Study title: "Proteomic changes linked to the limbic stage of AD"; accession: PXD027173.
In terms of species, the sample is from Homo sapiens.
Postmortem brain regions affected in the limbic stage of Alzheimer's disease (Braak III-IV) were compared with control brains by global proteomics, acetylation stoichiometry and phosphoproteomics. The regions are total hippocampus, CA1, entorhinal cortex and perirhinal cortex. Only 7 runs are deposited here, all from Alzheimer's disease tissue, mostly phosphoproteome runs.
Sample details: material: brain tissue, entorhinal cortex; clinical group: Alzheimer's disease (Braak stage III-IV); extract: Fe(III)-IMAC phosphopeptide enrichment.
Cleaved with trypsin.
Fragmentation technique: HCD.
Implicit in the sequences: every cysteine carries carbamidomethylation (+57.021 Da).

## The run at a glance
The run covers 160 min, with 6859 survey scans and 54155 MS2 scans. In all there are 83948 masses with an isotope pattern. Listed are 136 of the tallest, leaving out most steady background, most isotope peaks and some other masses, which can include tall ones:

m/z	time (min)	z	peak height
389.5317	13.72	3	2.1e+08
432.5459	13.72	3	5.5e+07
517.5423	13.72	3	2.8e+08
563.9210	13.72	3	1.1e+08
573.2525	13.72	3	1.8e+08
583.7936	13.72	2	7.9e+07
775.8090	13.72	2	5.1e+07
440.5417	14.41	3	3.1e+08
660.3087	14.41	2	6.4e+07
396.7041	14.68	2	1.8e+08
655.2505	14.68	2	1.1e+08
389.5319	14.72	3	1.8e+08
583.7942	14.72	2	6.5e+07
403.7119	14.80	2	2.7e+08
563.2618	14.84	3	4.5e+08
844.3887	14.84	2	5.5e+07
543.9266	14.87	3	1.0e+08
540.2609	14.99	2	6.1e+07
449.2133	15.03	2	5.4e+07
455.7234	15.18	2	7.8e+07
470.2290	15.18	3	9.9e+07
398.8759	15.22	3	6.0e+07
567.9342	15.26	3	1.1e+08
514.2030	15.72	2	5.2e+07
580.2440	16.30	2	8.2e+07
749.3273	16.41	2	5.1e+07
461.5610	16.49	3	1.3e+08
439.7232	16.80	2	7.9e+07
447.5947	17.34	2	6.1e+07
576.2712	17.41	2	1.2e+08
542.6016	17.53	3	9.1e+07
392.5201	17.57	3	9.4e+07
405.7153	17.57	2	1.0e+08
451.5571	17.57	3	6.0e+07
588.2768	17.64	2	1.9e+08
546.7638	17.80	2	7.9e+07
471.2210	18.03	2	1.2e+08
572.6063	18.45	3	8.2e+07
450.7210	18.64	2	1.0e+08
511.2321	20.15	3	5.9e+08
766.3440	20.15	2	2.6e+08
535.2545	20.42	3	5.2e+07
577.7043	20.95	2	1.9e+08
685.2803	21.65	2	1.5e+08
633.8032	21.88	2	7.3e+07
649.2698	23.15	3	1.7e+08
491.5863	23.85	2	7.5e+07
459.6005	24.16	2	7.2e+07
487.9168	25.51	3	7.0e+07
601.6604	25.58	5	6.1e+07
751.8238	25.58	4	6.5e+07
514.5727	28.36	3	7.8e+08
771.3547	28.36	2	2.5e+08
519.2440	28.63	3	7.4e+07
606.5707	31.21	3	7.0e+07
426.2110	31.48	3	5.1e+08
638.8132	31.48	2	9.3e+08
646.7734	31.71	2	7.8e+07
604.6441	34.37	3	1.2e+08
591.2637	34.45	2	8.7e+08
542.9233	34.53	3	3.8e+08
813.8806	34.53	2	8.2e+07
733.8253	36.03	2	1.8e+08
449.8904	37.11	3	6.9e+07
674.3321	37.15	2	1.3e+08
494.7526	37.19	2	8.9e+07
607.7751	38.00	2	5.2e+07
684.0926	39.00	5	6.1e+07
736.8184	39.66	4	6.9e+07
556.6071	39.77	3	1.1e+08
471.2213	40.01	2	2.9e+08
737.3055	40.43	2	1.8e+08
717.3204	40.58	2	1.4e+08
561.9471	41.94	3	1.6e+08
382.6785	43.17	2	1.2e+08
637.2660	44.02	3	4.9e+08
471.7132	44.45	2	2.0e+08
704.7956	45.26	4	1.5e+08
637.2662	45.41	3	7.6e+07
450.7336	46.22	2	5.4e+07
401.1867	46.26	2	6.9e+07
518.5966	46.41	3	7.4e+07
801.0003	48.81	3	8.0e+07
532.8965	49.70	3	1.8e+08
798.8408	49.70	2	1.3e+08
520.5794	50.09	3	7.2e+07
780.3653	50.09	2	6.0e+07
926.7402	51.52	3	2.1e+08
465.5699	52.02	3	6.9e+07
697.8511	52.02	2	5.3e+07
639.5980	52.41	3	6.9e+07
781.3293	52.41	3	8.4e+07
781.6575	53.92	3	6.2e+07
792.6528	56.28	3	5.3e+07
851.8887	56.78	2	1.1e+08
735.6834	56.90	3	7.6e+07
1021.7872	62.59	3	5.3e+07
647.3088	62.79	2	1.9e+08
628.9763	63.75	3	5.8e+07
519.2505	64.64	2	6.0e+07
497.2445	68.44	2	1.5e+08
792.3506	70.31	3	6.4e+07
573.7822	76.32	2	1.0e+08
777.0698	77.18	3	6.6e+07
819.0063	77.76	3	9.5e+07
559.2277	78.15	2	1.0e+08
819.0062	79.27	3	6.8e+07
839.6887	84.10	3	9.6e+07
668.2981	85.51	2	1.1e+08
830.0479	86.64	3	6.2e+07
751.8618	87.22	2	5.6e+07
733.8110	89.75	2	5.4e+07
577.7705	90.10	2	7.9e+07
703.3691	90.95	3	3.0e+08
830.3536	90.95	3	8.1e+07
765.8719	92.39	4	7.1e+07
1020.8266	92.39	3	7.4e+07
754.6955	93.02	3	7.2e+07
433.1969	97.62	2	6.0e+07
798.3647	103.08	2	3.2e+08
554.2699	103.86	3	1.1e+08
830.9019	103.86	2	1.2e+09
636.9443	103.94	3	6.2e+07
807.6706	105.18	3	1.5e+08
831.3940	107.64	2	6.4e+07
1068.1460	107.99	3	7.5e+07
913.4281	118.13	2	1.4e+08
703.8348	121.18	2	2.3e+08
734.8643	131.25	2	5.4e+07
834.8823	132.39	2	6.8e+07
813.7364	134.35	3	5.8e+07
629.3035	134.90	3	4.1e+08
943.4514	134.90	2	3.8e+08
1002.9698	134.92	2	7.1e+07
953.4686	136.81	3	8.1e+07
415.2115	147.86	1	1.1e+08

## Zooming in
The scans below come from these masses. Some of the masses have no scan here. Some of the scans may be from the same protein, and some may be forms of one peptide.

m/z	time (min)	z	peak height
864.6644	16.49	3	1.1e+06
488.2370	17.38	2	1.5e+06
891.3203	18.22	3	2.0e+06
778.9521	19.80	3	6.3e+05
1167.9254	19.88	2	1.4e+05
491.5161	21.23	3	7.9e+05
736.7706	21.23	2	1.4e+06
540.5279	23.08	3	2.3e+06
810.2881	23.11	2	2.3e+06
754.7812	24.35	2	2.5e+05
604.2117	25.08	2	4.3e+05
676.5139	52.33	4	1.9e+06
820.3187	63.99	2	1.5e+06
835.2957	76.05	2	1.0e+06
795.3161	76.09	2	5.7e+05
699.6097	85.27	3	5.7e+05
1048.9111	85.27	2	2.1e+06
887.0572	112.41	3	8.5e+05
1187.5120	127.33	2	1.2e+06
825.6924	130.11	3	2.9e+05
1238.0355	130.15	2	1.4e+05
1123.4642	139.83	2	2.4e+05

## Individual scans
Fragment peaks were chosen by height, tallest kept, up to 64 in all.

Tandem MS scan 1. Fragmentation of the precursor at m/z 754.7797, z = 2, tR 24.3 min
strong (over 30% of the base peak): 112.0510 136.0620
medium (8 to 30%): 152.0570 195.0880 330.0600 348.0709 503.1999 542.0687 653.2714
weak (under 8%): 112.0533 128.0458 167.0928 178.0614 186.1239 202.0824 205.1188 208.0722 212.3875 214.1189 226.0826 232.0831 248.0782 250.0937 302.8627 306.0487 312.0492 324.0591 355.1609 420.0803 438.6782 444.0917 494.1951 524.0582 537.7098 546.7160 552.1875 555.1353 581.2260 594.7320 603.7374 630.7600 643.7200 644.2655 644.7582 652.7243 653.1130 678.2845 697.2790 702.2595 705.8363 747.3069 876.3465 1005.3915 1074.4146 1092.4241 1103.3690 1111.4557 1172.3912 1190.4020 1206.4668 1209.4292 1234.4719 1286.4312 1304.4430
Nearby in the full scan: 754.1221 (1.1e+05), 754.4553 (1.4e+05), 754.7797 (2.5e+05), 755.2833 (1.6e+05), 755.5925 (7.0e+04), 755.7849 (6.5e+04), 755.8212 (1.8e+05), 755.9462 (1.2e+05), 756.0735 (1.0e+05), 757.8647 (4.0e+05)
Potential peptides: {"GHPQEES[Phospho]EESNVS": "99%"}
Protein: Secretogranin-1 (CHGB, P05060)
Explained peaks: 205.1188 -> y2+ +VS; 195.0880 -> b2+ +GH; 678.2845 -> b6+; 1103.3690 -> b9+ +S[Phospho]EE; 552.1875 -> b9++; 1190.4020 -> b10+ +S; 1304.4430 -> b11+ +N; 652.7243 -> b11++; 702.2595 -> b12++ +V; 747.3069 -> b7-H3PO4+; 876.3465 -> b8-H3PO4+; 438.6782 -> b8-H3PO4++; 1005.3915 -> b9-H3PO4+; 503.1999 -> b9-H3PO4++; 1092.4241 -> b10-H3PO4+; 1172.3912 -> b10-H2O+; 546.7160 -> b10-H3PO4++; 1206.4668 -> b11-H3PO4+; 1286.4312 -> b11-H2O+; 603.7374 -> b11-H3PO4++; 643.7200 -> b11-H2O++; 653.2714 -> b12-H3PO4++; 167.0928 -> a2+; 355.1609 -> int PQE; 555.1353 -> int EES[Phospho]E

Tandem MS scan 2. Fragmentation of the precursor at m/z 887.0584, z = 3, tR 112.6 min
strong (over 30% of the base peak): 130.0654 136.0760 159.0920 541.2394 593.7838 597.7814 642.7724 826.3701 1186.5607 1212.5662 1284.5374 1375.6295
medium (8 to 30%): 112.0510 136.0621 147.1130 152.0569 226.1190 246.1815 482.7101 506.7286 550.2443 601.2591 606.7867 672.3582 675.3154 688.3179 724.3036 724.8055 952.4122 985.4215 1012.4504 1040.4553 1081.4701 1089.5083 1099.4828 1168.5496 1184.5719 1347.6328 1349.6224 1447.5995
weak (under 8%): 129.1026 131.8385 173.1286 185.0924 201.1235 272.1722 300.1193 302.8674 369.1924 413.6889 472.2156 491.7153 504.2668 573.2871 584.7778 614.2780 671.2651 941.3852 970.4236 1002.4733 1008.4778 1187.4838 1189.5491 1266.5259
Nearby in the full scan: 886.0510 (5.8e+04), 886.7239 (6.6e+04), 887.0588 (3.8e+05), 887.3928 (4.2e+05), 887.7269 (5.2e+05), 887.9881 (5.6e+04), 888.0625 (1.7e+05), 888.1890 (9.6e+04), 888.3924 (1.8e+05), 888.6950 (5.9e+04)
Potential peptides: {"ERADEPQWSLYPSDSQVS[Phospho]EEVK": "99%"}
Protein: Secretogranin-1 (CHGB, P05060)
Explained peaks: 147.1130 -> y1+ +K; 246.1815 -> y2+ +V; 504.2668 -> y4+ +EE; 671.2651 -> y5+ +S[Phospho]; 985.4215 -> y8+ +SQV; 1187.4838 -> y10+ +SD; 1284.5374 -> y11+ +P; 642.7724 -> y11++; 1447.5995 -> y12+ +Y; 724.3036 -> y12++; 472.2156 -> b4+; 601.2591 -> b5+ +E; 826.3701 -> b7+ +PQ; 413.6889 -> b7++; 1012.4504 -> b8+ +W; 506.7286 -> b8++; 1099.4828 -> b9+ +S; 550.2443 -> b9++; 1212.5662 -> b10+ +L; 606.7867 -> b10++; 1375.6295 -> b11+ +Y; 688.3179 -> b11++; 129.1026 -> y1-H2O+; 573.2871 -> y5-H3PO4+; 672.3582 -> y6-H3PO4+; 1002.4733 -> y9-H3PO4+; 1089.5083 -> y10-H3PO4+; 1186.5607 -> y11-H3PO4+; 1266.5259 -> y11-H2O+; 593.7838 -> y11-H3PO4++; 1349.6224 -> y12-H3PO4+; 675.3154 -> y12-H3PO4++; 1081.4701 -> b9-H2O+; 541.2394 -> b9-H2O++; 597.7814 -> b10-H2O++; 1184.5719 -> a10+; 1347.6328 -> a11+; 173.1286 -> int SL-CO; 185.0924 -> int PS; 201.1235 -> int SL; 226.1190 -> int PQ; 300.1193 -> int PSD; 614.2780 -> int PSDSQV; 136.0760 -> Imm-Y; 159.0920 -> Imm-W; 724.8055 -> y12++ isotope

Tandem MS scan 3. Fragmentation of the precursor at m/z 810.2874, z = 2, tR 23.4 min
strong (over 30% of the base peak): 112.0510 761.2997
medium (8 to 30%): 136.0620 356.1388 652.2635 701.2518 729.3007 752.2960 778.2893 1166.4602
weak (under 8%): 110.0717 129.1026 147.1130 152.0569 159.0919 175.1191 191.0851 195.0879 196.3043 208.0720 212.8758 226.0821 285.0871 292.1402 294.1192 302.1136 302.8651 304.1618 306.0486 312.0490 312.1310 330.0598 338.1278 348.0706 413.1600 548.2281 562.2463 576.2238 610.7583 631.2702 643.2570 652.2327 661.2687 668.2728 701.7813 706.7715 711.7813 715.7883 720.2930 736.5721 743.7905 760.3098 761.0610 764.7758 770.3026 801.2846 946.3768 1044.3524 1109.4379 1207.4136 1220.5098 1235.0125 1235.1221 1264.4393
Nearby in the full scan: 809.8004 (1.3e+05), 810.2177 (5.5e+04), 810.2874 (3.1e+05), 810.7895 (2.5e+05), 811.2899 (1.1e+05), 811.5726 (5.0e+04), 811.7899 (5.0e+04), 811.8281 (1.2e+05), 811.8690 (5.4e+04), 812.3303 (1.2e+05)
Potential peptides: {"M[Oxidation]AHGYGEES[Phospho]EEER": "99%"}
Protein: Secretogranin-1 (CHGB, P05060)
Explained peaks: 175.1191 -> y1+ +R; 304.1618 -> y2+ +E; 562.2463 -> y4+ +EE; 1044.3524 -> y8+; 1207.4136 -> y9+ +Y; 1264.4393 -> y10+ +G; 701.2518 -> y11++ +H; 356.1388 -> b3+ +M[Oxidation]AH; 413.1600 -> b4+ +G; 576.2238 -> b5+ +Y; 631.2702 -> y5-H3PO4+; 760.3098 -> y6-H3PO4+; 946.3768 -> y8-H3PO4+; 1109.4379 -> y9-H3PO4+; 1166.4602 -> y10-H3PO4+; 652.2635 -> y11-H3PO4++; 292.1402 -> b3-CH4SO+; 338.1278 -> b3-H2O+; 191.0851 -> a2+; 548.2281 -> a5+; 761.2997 -> precursor-H3PO4++; 778.2893 -> precursor-CH4SO++; 801.2846 -> precursor-H2O++; 195.0879 -> int HG; 110.0717 -> Imm-H

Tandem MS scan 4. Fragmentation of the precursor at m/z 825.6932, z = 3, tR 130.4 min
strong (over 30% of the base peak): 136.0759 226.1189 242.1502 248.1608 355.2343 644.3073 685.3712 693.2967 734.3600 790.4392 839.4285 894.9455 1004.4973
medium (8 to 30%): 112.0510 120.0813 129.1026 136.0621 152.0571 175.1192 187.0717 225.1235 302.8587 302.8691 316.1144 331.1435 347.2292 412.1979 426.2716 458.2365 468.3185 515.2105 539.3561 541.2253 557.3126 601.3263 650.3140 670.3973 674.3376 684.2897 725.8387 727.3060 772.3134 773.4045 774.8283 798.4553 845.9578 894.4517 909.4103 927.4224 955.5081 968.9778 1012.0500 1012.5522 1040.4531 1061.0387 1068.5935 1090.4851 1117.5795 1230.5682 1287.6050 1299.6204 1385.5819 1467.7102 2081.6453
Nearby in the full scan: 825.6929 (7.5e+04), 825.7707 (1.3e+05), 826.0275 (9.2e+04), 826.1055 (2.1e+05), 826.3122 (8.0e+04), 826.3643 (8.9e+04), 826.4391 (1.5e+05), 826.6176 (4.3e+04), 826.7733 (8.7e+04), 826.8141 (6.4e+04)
Potential peptides: {"ADEPQWSLYPSDSQVS[Phospho]EEVKT": "99%"}
Protein: Secretogranin-1 (CHGB, P05060)
Explained peaks: 248.1608 -> y2+ +KT; 347.2292 -> y3+ +V; 772.3134 -> y6+ +S[Phospho]EE; 1385.5819 -> y12+; 693.2967 -> y12++; 774.8283 -> y13++ +Y; 187.0717 -> b2+ +AD; 316.1144 -> b3+ +E; 541.2253 -> b5+ +PQ; 727.3060 -> b6+ +W; 927.4224 -> b8+ +SL; 1090.4851 -> b9+ +Y; 674.3376 -> y6-H3PO4+; 773.4045 -> y7-H3PO4+; 1287.6050 -> y12-H3PO4+; 644.3073 -> y12-H3PO4++; 684.2897 -> y12-H2O++; 725.8387 -> y13-H3PO4++; 909.4103 -> b8-H2O+; 412.1979 -> int PQW; 515.2105 -> int PSDSQ; 136.0759 -> Imm-Y

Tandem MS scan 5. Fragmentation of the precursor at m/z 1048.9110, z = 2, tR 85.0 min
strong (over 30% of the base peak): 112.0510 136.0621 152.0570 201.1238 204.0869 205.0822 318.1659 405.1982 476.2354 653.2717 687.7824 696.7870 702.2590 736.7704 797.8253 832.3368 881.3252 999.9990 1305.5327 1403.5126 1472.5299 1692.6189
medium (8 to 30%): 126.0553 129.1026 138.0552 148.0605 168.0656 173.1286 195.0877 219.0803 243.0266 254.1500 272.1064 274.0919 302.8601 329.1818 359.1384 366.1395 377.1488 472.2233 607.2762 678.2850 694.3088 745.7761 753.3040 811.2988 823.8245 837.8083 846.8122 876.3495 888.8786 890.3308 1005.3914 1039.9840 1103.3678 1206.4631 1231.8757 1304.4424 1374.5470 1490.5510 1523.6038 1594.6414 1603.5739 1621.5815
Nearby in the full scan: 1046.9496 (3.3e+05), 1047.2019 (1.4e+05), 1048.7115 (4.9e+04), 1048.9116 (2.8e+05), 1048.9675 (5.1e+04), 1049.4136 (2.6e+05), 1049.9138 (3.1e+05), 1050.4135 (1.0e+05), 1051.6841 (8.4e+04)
Compared with scan 1, the neutral mass is about 588.26 Da heavier. Recurring here: scan 1's b2+, b6+, b9+, b11+ and b12++.
Potential peptides: {"GHPQEES[Phospho]EESNVSMASLGE": "99%"}
Protein: Secretogranin-1 (CHGB, P05060)
Explained peaks: 148.0605 -> y1+ +E; 205.0822 -> y2+ +G; 318.1659 -> y3+ +L; 405.1982 -> y4+ +S; 476.2354 -> y5+ +A; 607.2762 -> y6+ +M; 694.3088 -> y7+ +S; 195.0877 -> b2+ +GH; 678.2850 -> b6+; 1103.3678 -> b9+ +S[Phospho]EE; 1304.4424 -> b11+ +SN; 1403.5126 -> b12+ +V; 702.2590 -> b12++; 1490.5510 -> b13+ +S; 745.7761 -> b13++; 1621.5815 -> b14+ +M; 811.2988 -> b14++; 1692.6189 -> b15+ +A; 846.8122 -> b15++; 890.3308 -> b16++ +S; 876.3495 -> b8-H3PO4+; 1005.3914 -> b9-H3PO4+; 1206.4631 -> b11-H3PO4+; 1305.5327 -> b12-H3PO4+; 653.2717 -> b12-H3PO4++; 1472.5299 -> b13-H2O+; 696.7870 -> b13-H3PO4++; 736.7704 -> b13-H2O++; 1523.6038 -> b14-H3PO4+; 1603.5739 -> b14-H2O+; 1594.6414 -> b15-H3PO4+; 797.8253 -> b15-H3PO4++; 837.8083 -> b15-H2O++; 881.3252 -> b16-H2O++; 173.1286 -> int SL-CO; 201.1238 -> int SL; 219.0803 -> int SM; 329.1818 -> int ASLG; 377.1488 -> int SMAS

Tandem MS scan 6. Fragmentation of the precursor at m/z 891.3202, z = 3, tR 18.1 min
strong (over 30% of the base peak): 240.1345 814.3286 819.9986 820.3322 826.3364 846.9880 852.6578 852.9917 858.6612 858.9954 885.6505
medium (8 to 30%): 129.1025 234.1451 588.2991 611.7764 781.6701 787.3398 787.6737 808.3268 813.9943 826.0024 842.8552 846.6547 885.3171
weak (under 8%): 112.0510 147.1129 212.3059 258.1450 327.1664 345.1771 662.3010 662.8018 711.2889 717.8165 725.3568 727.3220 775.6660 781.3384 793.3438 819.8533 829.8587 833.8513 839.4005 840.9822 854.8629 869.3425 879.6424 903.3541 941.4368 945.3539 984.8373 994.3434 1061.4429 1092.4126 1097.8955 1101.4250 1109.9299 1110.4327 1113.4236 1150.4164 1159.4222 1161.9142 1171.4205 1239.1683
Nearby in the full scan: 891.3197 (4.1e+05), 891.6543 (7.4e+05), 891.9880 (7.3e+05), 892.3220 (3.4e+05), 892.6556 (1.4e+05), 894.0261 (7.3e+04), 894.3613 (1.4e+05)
Potential peptides: {"EKSS[Phospho]QES[Phospho]GEETGS[Phospho]QENHPQESK": "50%", "EKS[Phospho]SQES[Phospho]GEETGS[Phospho]QENHPQESK": "40%"}
Protein: Secretogranin-1 (CHGB, P05060)
Explained peaks (top candidate): 147.1129 -> y1+ +K; 234.1451 -> y2+ +S; 588.2991 -> y5+ +PQE; 725.3568 -> y6+ +H; 839.4005 -> y7+ +N; 711.2889 -> y12++; 258.1450 -> b2+ +EK; 345.1771 -> b3+ +S; 129.1025 -> y1-H2O+; 611.7764 -> y11-H3PO4++; 662.3010 -> y12-H3PO4++; 819.8533 -> y15-H3PO4++; 903.3541 -> y16-H3PO4++; 240.1345 -> b2-H2O+; 327.1664 -> b3-H2O+; 858.6612 -> precursor-H3PO4+++; 885.3171 -> precursor-H2O+++; 885.6505 -> precursor-NH3+++; 662.8018 -> y12-H3PO4++ isotope; 858.9954 -> precursor-H3PO4+++ isotope

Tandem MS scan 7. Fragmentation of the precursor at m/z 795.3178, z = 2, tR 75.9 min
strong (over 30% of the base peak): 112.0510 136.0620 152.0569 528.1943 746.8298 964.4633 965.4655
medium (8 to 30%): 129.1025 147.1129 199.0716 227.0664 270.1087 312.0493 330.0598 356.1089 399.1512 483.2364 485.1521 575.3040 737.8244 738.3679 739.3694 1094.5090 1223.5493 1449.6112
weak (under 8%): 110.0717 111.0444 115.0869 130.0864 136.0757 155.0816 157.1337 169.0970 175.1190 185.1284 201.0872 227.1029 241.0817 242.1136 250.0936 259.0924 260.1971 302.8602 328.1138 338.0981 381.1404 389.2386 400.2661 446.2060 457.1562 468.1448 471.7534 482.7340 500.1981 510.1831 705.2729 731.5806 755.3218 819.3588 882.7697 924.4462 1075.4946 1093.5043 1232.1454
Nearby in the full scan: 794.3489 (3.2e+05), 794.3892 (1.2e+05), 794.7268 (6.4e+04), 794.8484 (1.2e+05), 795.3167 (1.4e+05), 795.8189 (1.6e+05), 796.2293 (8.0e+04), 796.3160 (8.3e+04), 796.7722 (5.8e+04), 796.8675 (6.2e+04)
Potential peptides: {"AS[Phospho]EEEPEYGEEIK": "99%"}
Protein: Secretogranin-1 (CHGB, P05060)
Explained peaks: 147.1129 -> y1+ +K; 260.1971 -> y2+ +I; 389.2386 -> y3+ +E; 575.3040 -> y5+ +GE; 738.3679 -> y6+ +Y; 964.4633 -> y8+ +PE; 482.7340 -> y8++; 1093.5043 -> y9+ +E; 129.1025 -> y1-H2O+; 130.0864 -> y1-NH3+; 1075.4946 -> y9-H2O+; 270.1087 -> b3-H3PO4+; 399.1512 -> b4-H3PO4+; 528.1943 -> b5-H3PO4+; 705.2729 -> int PEYGEE; 136.0757 -> Imm-Y

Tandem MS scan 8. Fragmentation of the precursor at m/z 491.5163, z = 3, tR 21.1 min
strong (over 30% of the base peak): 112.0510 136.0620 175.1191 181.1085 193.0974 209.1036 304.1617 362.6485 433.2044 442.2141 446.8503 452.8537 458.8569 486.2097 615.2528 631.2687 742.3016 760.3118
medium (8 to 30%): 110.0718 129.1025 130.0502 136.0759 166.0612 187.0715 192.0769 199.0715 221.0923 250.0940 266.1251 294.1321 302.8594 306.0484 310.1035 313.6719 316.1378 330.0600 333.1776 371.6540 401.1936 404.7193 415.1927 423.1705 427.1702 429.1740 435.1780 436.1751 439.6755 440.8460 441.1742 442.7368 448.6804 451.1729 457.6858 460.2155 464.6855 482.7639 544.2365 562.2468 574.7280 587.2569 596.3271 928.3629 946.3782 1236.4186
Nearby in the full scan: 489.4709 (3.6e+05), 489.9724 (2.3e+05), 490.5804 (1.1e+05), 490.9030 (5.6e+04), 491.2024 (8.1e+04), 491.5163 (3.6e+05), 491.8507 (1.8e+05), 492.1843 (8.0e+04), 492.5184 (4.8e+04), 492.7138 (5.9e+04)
Against scan 3, this peptide measures about 147.03 Da lighter. Recurring here: that scan's y1+, y2+ and y4+. Moved by the same mass: scan 3's b3+ to 209.1036 (b2+ here), b4+ to 266.1251 (b3+ here).
Potential peptides: {"AHGYGEES[Phospho]EEER": "99%"}
Protein: Secretogranin-1 (CHGB, P05060)
Explained peaks: 175.1191 -> y1+ +R; 304.1617 -> y2+ +E; 433.2044 -> y3+ +E; 562.2468 -> y4+ +E; 209.1036 -> b2+ +AH; 266.1251 -> b3+ +G; 486.2097 -> b5+ +YG; 615.2528 -> b6+ +E; 415.1927 -> y3-H2O+; 544.2365 -> y4-H2O+; 631.2687 -> y5-H3PO4+; 316.1378 -> y5-H3PO4++; 760.3118 -> y6-H3PO4+; 946.3782 -> y8-H3PO4+; 181.1085 -> a2+; 587.2569 -> a6+; 458.8569 -> precursor-H3PO4+++; 187.0715 -> int GE; 193.0974 -> int GY-CO; 221.0923 -> int GY; 110.0718 -> Imm-H; 136.0759 -> Imm-Y

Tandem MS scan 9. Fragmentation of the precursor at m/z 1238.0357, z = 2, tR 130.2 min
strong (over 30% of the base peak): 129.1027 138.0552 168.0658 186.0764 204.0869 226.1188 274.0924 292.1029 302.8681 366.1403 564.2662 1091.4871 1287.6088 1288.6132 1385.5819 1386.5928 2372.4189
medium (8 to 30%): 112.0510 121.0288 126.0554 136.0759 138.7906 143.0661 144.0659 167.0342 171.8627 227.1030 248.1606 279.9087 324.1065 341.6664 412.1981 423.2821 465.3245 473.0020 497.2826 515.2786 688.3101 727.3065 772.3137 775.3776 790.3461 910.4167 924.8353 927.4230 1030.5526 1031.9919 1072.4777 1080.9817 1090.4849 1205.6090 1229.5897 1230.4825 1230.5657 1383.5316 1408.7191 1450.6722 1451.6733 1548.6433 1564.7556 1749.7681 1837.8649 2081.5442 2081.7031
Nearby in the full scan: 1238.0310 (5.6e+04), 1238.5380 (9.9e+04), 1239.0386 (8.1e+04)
The same neutral mass as scan 4, in a different charge state and at about the same time. Recurring here: that scan's b6+, b8+, b9+, y2+, y6+ and y12+.
Potential peptides: {"ADEPQWSLYPSDSQVS[Phospho]EEVKT": "90%"}
Protein: Secretogranin-1 (CHGB, P05060)
Explained peaks: 248.1606 -> y2+ +KT; 772.3137 -> y6+; 1385.5819 -> y12+; 1548.6433 -> y13+ +Y; 727.3065 -> b6+; 927.4230 -> b8+ +SL; 1090.4849 -> b9+ +Y; 1287.6088 -> y12-H3PO4+; 1450.6722 -> y13-H3PO4+; 1072.4777 -> b9-H2O+; 136.0759 -> Imm-Y; 1386.5928 -> y12+ isotope; 1451.6733 -> y13-H3PO4+ isotope

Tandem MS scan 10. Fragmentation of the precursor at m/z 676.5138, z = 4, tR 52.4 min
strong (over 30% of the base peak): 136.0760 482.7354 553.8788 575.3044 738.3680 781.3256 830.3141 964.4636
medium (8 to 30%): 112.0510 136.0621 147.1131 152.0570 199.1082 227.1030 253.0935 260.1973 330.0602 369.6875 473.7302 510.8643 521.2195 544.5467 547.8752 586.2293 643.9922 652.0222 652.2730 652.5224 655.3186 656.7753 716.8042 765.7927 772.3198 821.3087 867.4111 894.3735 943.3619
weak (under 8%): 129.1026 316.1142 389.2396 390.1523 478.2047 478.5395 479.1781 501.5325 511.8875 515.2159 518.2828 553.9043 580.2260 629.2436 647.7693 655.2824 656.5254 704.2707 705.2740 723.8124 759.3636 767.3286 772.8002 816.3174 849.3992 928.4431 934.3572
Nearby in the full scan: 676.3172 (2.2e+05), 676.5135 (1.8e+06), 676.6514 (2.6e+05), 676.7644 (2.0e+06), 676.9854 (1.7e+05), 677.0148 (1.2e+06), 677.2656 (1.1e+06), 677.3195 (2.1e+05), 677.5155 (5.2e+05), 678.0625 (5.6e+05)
Potential peptides: {"DHHS[Phospho]THYRAS[Phospho]EEEPEYGEEIK": "40%", "DHHS[Phospho]T[Phospho]HYRASEEEPEYGEEIK": "20%", "DHHST[Phospho]HYRAS[Phospho]EEEPEYGEEIK": "15%", "DHHS[Phospho]THY[Phospho]RASEEEPEYGEEIK": "10%"}
Protein: Secretogranin-1 (CHGB, P05060)
Explained peaks (top candidate): 147.1131 -> y1+ +K; 260.1973 -> y2+ +I; 389.2396 -> y3+ +E; 518.2828 -> y4+ +E; 575.3044 -> y5+ +G; 738.3680 -> y6+ +Y; 369.6875 -> y6++; 867.4111 -> y7+ +E; 964.4636 -> y8+ +P; 482.7354 -> y8++; 253.0935 -> b2+ +DH; 390.1523 -> b3+ +H; 129.1026 -> y1-H2O+; 849.3992 -> y7-H2O+; 473.7302 -> y8-H2O++; 821.3087 -> b13-H3PO4++; 934.3572 -> b15-H3PO4++; 652.0222 -> precursor-H3PO4++++; 199.1082 -> int EP-CO; 227.1030 -> int EP; 316.1142 -> int GEE; 479.1781 -> int EYGE; 705.2740 -> int PEYGEE; 136.0760 -> Imm-Y; 652.2730 -> precursor-H3PO4++++ isotope; 652.5224 -> precursor-H3PO4++++ 2nd isotope

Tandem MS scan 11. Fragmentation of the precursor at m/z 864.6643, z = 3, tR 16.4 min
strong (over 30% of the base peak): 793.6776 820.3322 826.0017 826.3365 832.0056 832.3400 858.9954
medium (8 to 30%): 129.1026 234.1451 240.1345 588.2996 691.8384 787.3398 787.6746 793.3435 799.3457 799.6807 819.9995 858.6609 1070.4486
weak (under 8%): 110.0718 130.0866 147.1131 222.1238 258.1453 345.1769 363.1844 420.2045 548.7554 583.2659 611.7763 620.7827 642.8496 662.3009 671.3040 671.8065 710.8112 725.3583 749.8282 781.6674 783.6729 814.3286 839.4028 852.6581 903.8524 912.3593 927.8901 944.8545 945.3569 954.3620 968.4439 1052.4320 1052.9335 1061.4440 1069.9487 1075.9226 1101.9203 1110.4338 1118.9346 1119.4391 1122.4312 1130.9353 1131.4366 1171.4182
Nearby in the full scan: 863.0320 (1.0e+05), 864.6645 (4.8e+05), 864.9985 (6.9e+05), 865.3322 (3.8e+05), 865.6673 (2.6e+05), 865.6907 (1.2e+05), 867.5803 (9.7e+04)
Potential peptides: {"EKSS[Phospho]QESGEETGS[Phospho]QENHPQESK": "45%", "EKS[Phospho]SQESGEETGS[Phospho]QENHPQESK": "45%"}
Protein: Secretogranin-1 (CHGB, P05060)
Explained peaks (top candidate): 147.1131 -> y1+ +K; 234.1451 -> y2+ +S; 363.1844 -> y3+ +E; 588.2996 -> y5+ +PQ; 725.3583 -> y6+ +H; 839.4028 -> y7+ +N; 420.2045 -> y7++; 968.4439 -> y8+ +E; 548.7554 -> y9++ +Q; 912.3593 -> y16++; 258.1453 -> b2+ +EK; 345.1769 -> b3+ +S; 1171.4182 -> b10+; 129.1026 -> y1-H2O+; 130.0866 -> y1-NH3+; 583.2659 -> y10-H3PO4++; 611.7763 -> y11-H3PO4++; 662.3009 -> y12-H3PO4++; 903.8524 -> y16-NH3++; 927.8901 -> y17-H3PO4++; 1118.9346 -> y20-H3PO4++; 240.1345 -> b2-H2O+; 671.3040 -> b6-H3PO4+; 1130.9353 -> b20-H3PO4++; 832.0056 -> precursor-H3PO4+++; 858.6609 -> precursor-H2O+++; 858.9954 -> precursor-NH3+++; 110.0718 -> Imm-H; 832.3400 -> precursor-H3PO4+++ isotope; 1119.4391 -> y20-H3PO4++ isotope; 1131.4366 -> b20-H3PO4++ isotope

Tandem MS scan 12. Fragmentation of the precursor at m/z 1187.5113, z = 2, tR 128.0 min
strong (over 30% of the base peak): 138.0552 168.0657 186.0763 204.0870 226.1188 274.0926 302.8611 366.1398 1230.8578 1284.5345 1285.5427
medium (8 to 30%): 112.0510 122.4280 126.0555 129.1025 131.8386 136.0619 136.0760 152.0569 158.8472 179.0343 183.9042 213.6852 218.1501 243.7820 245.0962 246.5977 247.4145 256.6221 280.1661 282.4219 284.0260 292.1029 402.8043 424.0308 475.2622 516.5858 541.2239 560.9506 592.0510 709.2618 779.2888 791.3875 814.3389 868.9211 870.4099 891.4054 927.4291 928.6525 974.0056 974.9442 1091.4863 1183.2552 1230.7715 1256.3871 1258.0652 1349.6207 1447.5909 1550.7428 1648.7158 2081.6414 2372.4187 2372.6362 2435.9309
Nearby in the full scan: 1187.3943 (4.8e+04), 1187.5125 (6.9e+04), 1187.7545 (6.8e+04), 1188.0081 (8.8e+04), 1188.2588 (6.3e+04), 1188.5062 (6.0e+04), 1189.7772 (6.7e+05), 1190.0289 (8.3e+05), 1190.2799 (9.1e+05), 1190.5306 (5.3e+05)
Against scan 9, this peptide measures about 101.05 Da lighter. The peaks in common include that scan's b8+. Shifted by that mass: scan 9's y12+ to 1284.5345 (y11+ here), y13+ to 1447.5909 (y12+ here).
Potential peptides: {"ADEPQWSLYPSDSQVS[Phospho]EEVK": "50%", "ADEPQWSLYPSDS[Phospho]QVSEEVK": "5%"}
Protein: Secretogranin-1 (CHGB, P05060), if the peptide is right
Explained peaks (top candidate): 1284.5345 -> y11+; 1447.5909 -> y12+ +Y; 541.2239 -> b5+; 814.3389 -> b7+ +WS; 927.4291 -> b8+ +L; 129.1025 -> y1-H2O+; 1349.6207 -> y12-H3PO4+; 136.0760 -> Imm-Y; 1285.5427 -> y11+ isotope

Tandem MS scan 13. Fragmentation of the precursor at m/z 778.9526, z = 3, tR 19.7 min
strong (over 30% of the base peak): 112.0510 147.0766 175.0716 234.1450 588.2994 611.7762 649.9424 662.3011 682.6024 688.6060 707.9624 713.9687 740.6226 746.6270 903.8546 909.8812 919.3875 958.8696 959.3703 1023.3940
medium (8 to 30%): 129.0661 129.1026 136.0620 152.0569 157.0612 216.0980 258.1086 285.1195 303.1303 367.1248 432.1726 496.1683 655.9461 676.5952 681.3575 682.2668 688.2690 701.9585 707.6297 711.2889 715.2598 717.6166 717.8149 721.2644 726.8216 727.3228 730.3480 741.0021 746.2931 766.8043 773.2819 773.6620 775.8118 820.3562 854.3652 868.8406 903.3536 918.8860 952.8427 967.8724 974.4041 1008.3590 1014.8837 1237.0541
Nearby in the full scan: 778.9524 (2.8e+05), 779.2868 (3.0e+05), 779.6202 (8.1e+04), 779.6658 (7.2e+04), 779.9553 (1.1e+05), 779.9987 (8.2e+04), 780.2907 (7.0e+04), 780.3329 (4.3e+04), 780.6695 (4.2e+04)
Potential peptides: {"SSQES[Phospho]GEETGS[Phospho]QENHPQESK": "85%", "SSQES[Phospho]GEET[Phospho]GSQENHPQESK": "5%"}
Protein: Secretogranin-1 (CHGB, P05060)
Explained peaks (top candidate): 234.1450 -> y2+ +SK; 588.2994 -> y5+ +PQE; 711.2889 -> y12++; 775.8118 -> y13++ +E; 868.8406 -> y15++ +GE; 175.0716 -> b2+ +SS; 303.1303 -> b3+ +Q; 432.1726 -> b4+ +E; 129.1026 -> y1-H2O+; 611.7762 -> y11-H3PO4++; 662.3011 -> y12-H3PO4++; 726.8216 -> y13-H3PO4++; 766.8043 -> y13-H2O++; 903.3536 -> y16-H3PO4++; 967.8724 -> y17-H3PO4++; 1008.3590 -> y17-NH3++; 157.0612 -> b2-H2O+; 285.1195 -> b3-H2O+; 147.0766 -> a2+; 746.2931 -> precursor-H3PO4+++; 773.2819 -> precursor-NH3+++; 727.3228 -> y13-H3PO4++ isotope; 746.6270 -> precursor-H3PO4+++ isotope

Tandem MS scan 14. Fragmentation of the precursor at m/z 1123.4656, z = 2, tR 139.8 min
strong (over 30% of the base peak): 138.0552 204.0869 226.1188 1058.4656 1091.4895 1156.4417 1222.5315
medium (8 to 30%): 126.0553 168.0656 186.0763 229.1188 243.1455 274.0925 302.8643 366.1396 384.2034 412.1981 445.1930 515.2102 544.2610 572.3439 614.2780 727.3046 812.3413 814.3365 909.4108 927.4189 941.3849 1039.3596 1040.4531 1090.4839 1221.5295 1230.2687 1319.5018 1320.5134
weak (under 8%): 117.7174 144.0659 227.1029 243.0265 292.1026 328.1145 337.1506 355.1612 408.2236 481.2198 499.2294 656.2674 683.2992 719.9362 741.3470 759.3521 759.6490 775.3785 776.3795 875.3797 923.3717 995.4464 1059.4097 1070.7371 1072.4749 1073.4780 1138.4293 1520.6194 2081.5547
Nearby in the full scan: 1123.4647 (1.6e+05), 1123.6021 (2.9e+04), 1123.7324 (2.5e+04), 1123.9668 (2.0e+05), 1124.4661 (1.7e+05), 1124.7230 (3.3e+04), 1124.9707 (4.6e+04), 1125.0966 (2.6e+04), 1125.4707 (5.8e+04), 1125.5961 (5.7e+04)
Against scan 9, this peptide measures about 229.14 Da lighter. The peaks in common include that scan's b6+, b8+ and b9+. Moved by the same mass: scan 9's y12+ to 1156.4417 (y10+ here), y13+ to 1319.5018 (y11+ here).
Potential peptides: {"ADEPQWSLYPSDSQVS[Phospho]EEV": "75%", "ADEPQWSLYPSDS[Phospho]QVSEEV": "10%"}
Protein: Secretogranin-1 (CHGB, P05060)
Explained peaks (top candidate): 1156.4417 -> y10+; 1319.5018 -> y11+ +Y; 727.3046 -> b6+; 814.3365 -> b7+ +S; 927.4189 -> b8+ +L; 1090.4839 -> b9+ +Y; 229.1188 -> y2-H2O+; 445.1930 -> y4-H3PO4+; 544.2610 -> y5-H3PO4+; 759.3521 -> y7-H3PO4+; 1058.4656 -> y10-H3PO4+; 1138.4293 -> y10-H2O+; 1221.5295 -> y11-H3PO4+; 909.4108 -> b8-H2O+; 1072.4749 -> b9-H2O+; 337.1506 -> int EPQ-H2O; 355.1612 -> int EPQ; 412.1981 -> int PQW; 499.2294 -> int PQWS; 515.2102 -> int PSDSQ; 614.2780 -> int PSDSQV; 775.3785 -> int PQWSLY; 1073.4780 -> b9-H2O+ isotope; 1222.5315 -> y11-H3PO4+ isotope

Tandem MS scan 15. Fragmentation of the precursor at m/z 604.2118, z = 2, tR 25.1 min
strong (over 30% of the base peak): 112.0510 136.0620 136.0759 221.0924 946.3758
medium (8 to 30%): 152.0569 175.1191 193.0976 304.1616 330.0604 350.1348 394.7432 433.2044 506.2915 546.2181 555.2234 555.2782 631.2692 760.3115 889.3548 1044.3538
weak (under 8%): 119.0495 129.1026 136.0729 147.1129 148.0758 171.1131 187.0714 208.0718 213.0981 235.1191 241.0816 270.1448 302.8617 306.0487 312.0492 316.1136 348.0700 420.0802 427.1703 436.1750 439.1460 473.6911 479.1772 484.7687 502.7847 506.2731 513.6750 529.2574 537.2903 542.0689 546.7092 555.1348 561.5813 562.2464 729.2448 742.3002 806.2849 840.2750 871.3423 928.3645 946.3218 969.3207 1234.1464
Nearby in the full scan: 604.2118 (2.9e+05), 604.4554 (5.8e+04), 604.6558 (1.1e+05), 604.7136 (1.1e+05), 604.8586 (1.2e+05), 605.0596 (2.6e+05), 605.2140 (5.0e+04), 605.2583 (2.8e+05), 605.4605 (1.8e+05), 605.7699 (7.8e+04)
Compared with scan 8, the neutral mass is about 265.12 Da lighter. Shared peaks include scan 8's y1+, y2+, y3+ and y4+. Moved by the same mass: that scan's b5+ to 221.0924 (b2+ here), b6+ to 350.1348 (b3+ here).
Potential peptides: {"YGEES[Phospho]EEER": "99%"}
Protein: Secretogranin-1 (CHGB, P05060)
Explained peaks: 175.1191 -> y1+ +R; 304.1616 -> y2+ +E; 433.2044 -> y3+ +E; 562.2464 -> y4+ +E; 729.2448 -> y5+ +S[Phospho]; 1044.3538 -> y8+ +GEE; 221.0924 -> b2+ +YG; 350.1348 -> b3+ +E; 479.1772 -> b4+ +E; 631.2692 -> y5-H3PO4+; 760.3115 -> y6-H3PO4+; 840.2750 -> y6-H2O+; 889.3548 -> y7-H3PO4+; 969.3207 -> y7-H2O+; 946.3758 -> y8-H3PO4+; 473.6911 -> y8-H3PO4++; 513.6750 -> y8-H2O++; 806.2849 -> b7-H3PO4+; 193.0976 -> a2+; 555.2234 -> precursor-H3PO4++; 187.0714 -> int GE; 316.1136 -> int GEE; 555.1348 -> int EES[Phospho]E; 136.0759 -> Imm-Y

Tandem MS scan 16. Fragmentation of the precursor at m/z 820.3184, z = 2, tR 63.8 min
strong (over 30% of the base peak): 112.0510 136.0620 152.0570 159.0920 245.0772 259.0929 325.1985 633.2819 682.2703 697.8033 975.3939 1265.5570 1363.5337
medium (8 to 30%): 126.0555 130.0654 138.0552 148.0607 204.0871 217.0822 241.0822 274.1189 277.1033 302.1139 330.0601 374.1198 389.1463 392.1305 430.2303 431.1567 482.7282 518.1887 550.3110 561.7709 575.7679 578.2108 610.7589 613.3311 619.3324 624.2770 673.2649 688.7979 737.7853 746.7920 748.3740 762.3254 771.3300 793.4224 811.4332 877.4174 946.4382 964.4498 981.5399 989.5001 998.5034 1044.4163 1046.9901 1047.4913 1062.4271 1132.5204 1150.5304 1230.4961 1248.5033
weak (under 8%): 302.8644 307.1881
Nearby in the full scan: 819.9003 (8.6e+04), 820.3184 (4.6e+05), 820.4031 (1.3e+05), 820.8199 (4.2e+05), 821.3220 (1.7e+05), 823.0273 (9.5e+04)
Potential peptides: {"APRPQS[Phospho]EESWDEE": "99%"}
Protein: Secretogranin-1 (CHGB, P05060)
Explained peaks: 148.0607 -> y1+ +E; 277.1033 -> y2+ +E; 392.1305 -> y3+ +D; 578.2108 -> y4+ +W; 325.1985 -> b3+ +APR; 550.3110 -> b5+ +PQ; 975.3939 -> b8+ +S[Phospho]EE; 1062.4271 -> b9+ +S; 1248.5033 -> b10+ +W; 1363.5337 -> b11+ +D; 682.2703 -> b11++; 746.7920 -> b12++ +E; 259.0929 -> y2-H2O+; 374.1198 -> y3-H2O+; 307.1881 -> b3-H2O+; 619.3324 -> b6-H3PO4+; 748.3740 -> b7-H3PO4+; 877.4174 -> b8-H3PO4+; 964.4498 -> b9-H3PO4+; 1044.4163 -> b9-H2O+; 482.7282 -> b9-H3PO4++; 1150.5304 -> b10-H3PO4+; 1230.4961 -> b10-H2O+; 575.7679 -> b10-H3PO4++; 1265.5570 -> b11-H3PO4+; 633.2819 -> b11-H3PO4++; 673.2649 -> b11-H2O++; 697.8033 -> b12-H3PO4++; 737.7853 -> b12-H2O++; 771.3300 -> precursor-H3PO4++; 217.0822 -> int ES; 245.0772 -> int DE; 274.1189 -> int SW; 302.1139 -> int WD; 389.1463 -> int SWD; 431.1567 -> int WDE; 518.1887 -> int ESWD; 159.0920 -> Imm-W

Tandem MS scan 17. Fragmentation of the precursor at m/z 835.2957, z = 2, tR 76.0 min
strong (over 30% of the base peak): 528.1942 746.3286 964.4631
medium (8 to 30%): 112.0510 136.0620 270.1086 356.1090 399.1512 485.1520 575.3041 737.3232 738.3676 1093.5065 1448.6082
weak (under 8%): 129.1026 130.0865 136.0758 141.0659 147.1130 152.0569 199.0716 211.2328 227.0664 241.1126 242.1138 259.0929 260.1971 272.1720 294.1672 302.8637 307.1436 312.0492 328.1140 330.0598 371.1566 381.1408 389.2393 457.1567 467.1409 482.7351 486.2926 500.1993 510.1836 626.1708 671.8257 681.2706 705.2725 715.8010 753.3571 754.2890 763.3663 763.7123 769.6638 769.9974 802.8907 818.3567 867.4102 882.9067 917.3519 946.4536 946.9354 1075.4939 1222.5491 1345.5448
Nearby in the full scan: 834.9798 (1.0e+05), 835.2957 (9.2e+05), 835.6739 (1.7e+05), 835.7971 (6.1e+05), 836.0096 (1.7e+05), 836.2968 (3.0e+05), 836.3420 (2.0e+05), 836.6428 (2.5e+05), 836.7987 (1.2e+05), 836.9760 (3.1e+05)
Relative to scan 7, this peptide measures about 79.96 Da heavier. Shared peaks include scan 7's y1+, y2+, y3+ and y5+.
Potential peptides: {"AS[Phospho]EEEPEY[Phospho]GEEIK": "90%"}
Protein: Secretogranin-1 (CHGB, P05060)
Explained peaks: 147.1130 -> y1+ +K; 260.1971 -> y2+ +I; 389.2393 -> y3+ +E; 575.3041 -> y5+ +GE; 626.1708 -> b5+; 129.1026 -> y1-H2O+; 130.0865 -> y1-NH3+; 141.0659 -> b2-H3PO4+; 270.1086 -> b3-H3PO4+; 399.1512 -> b4-H3PO4+; 528.1942 -> b5-H3PO4+; 754.2890 -> b7-H3PO4+; 136.0758 -> Imm-Y

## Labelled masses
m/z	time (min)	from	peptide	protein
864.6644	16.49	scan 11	EKSS[Phospho]QESGEETGS[Phospho]QENHPQESK (site uncertain)	CHGB
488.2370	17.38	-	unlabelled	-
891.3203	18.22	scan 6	EKSS[Phospho]QES[Phospho]GEETGS[Phospho]QENHPQESK (site uncertain)	CHGB
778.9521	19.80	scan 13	SSQES[Phospho]GEETGS[Phospho]QENHPQESK (site uncertain)	CHGB
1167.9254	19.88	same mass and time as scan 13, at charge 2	SSQES[Phospho]GEETGS[Phospho]QENHPQESK (site uncertain)	CHGB
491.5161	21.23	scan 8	AHGYGEES[Phospho]EEER	CHGB
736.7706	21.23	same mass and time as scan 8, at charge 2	AHGYGEES[Phospho]EEER	CHGB
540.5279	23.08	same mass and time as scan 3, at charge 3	M[Oxidation]AHGYGEES[Phospho]EEER	CHGB
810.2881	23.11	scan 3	M[Oxidation]AHGYGEES[Phospho]EEER	CHGB
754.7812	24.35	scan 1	GHPQEES[Phospho]EESNVS	CHGB
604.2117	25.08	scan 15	YGEES[Phospho]EEER	CHGB
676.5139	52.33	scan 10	DHHS[Phospho]THYRAS[Phospho]EEEPEYGEEIK (site uncertain)	CHGB
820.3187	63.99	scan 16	APRPQS[Phospho]EESWDEE	CHGB
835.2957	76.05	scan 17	AS[Phospho]EEEPEY[Phospho]GEEIK	CHGB
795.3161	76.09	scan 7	AS[Phospho]EEEPEYGEEIK	CHGB
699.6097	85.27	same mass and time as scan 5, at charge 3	GHPQEES[Phospho]EESNVSMASLGE	CHGB
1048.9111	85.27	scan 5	GHPQEES[Phospho]EESNVSMASLGE	CHGB
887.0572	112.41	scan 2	ERADEPQWSLYPSDSQVS[Phospho]EEVK	CHGB
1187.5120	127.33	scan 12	ADEPQWSLYPSDSQVS[Phospho]EEVK (uncertain)	CHGB, if the peptide is right
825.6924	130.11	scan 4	ADEPQWSLYPSDSQVS[Phospho]EEVKT	CHGB
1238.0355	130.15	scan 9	ADEPQWSLYPSDSQVS[Phospho]EEVKT	CHGB
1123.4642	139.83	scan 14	ADEPQWSLYPSDSQVS[Phospho]EEV (site uncertain)	CHGB

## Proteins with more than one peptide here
- Scans 1, 2, 3, 4, 5, 6, 7, 8, 9, 10, 11, 13, 14, 15, 16 and 17: 13 peptides of Secretogranin-1 (CHGB, P05060). These scans cover residues 132-154, 233-254, 305-323, 326-346, 372-384 and 397-409 of its 677 residues. Scan 12 may belong here too.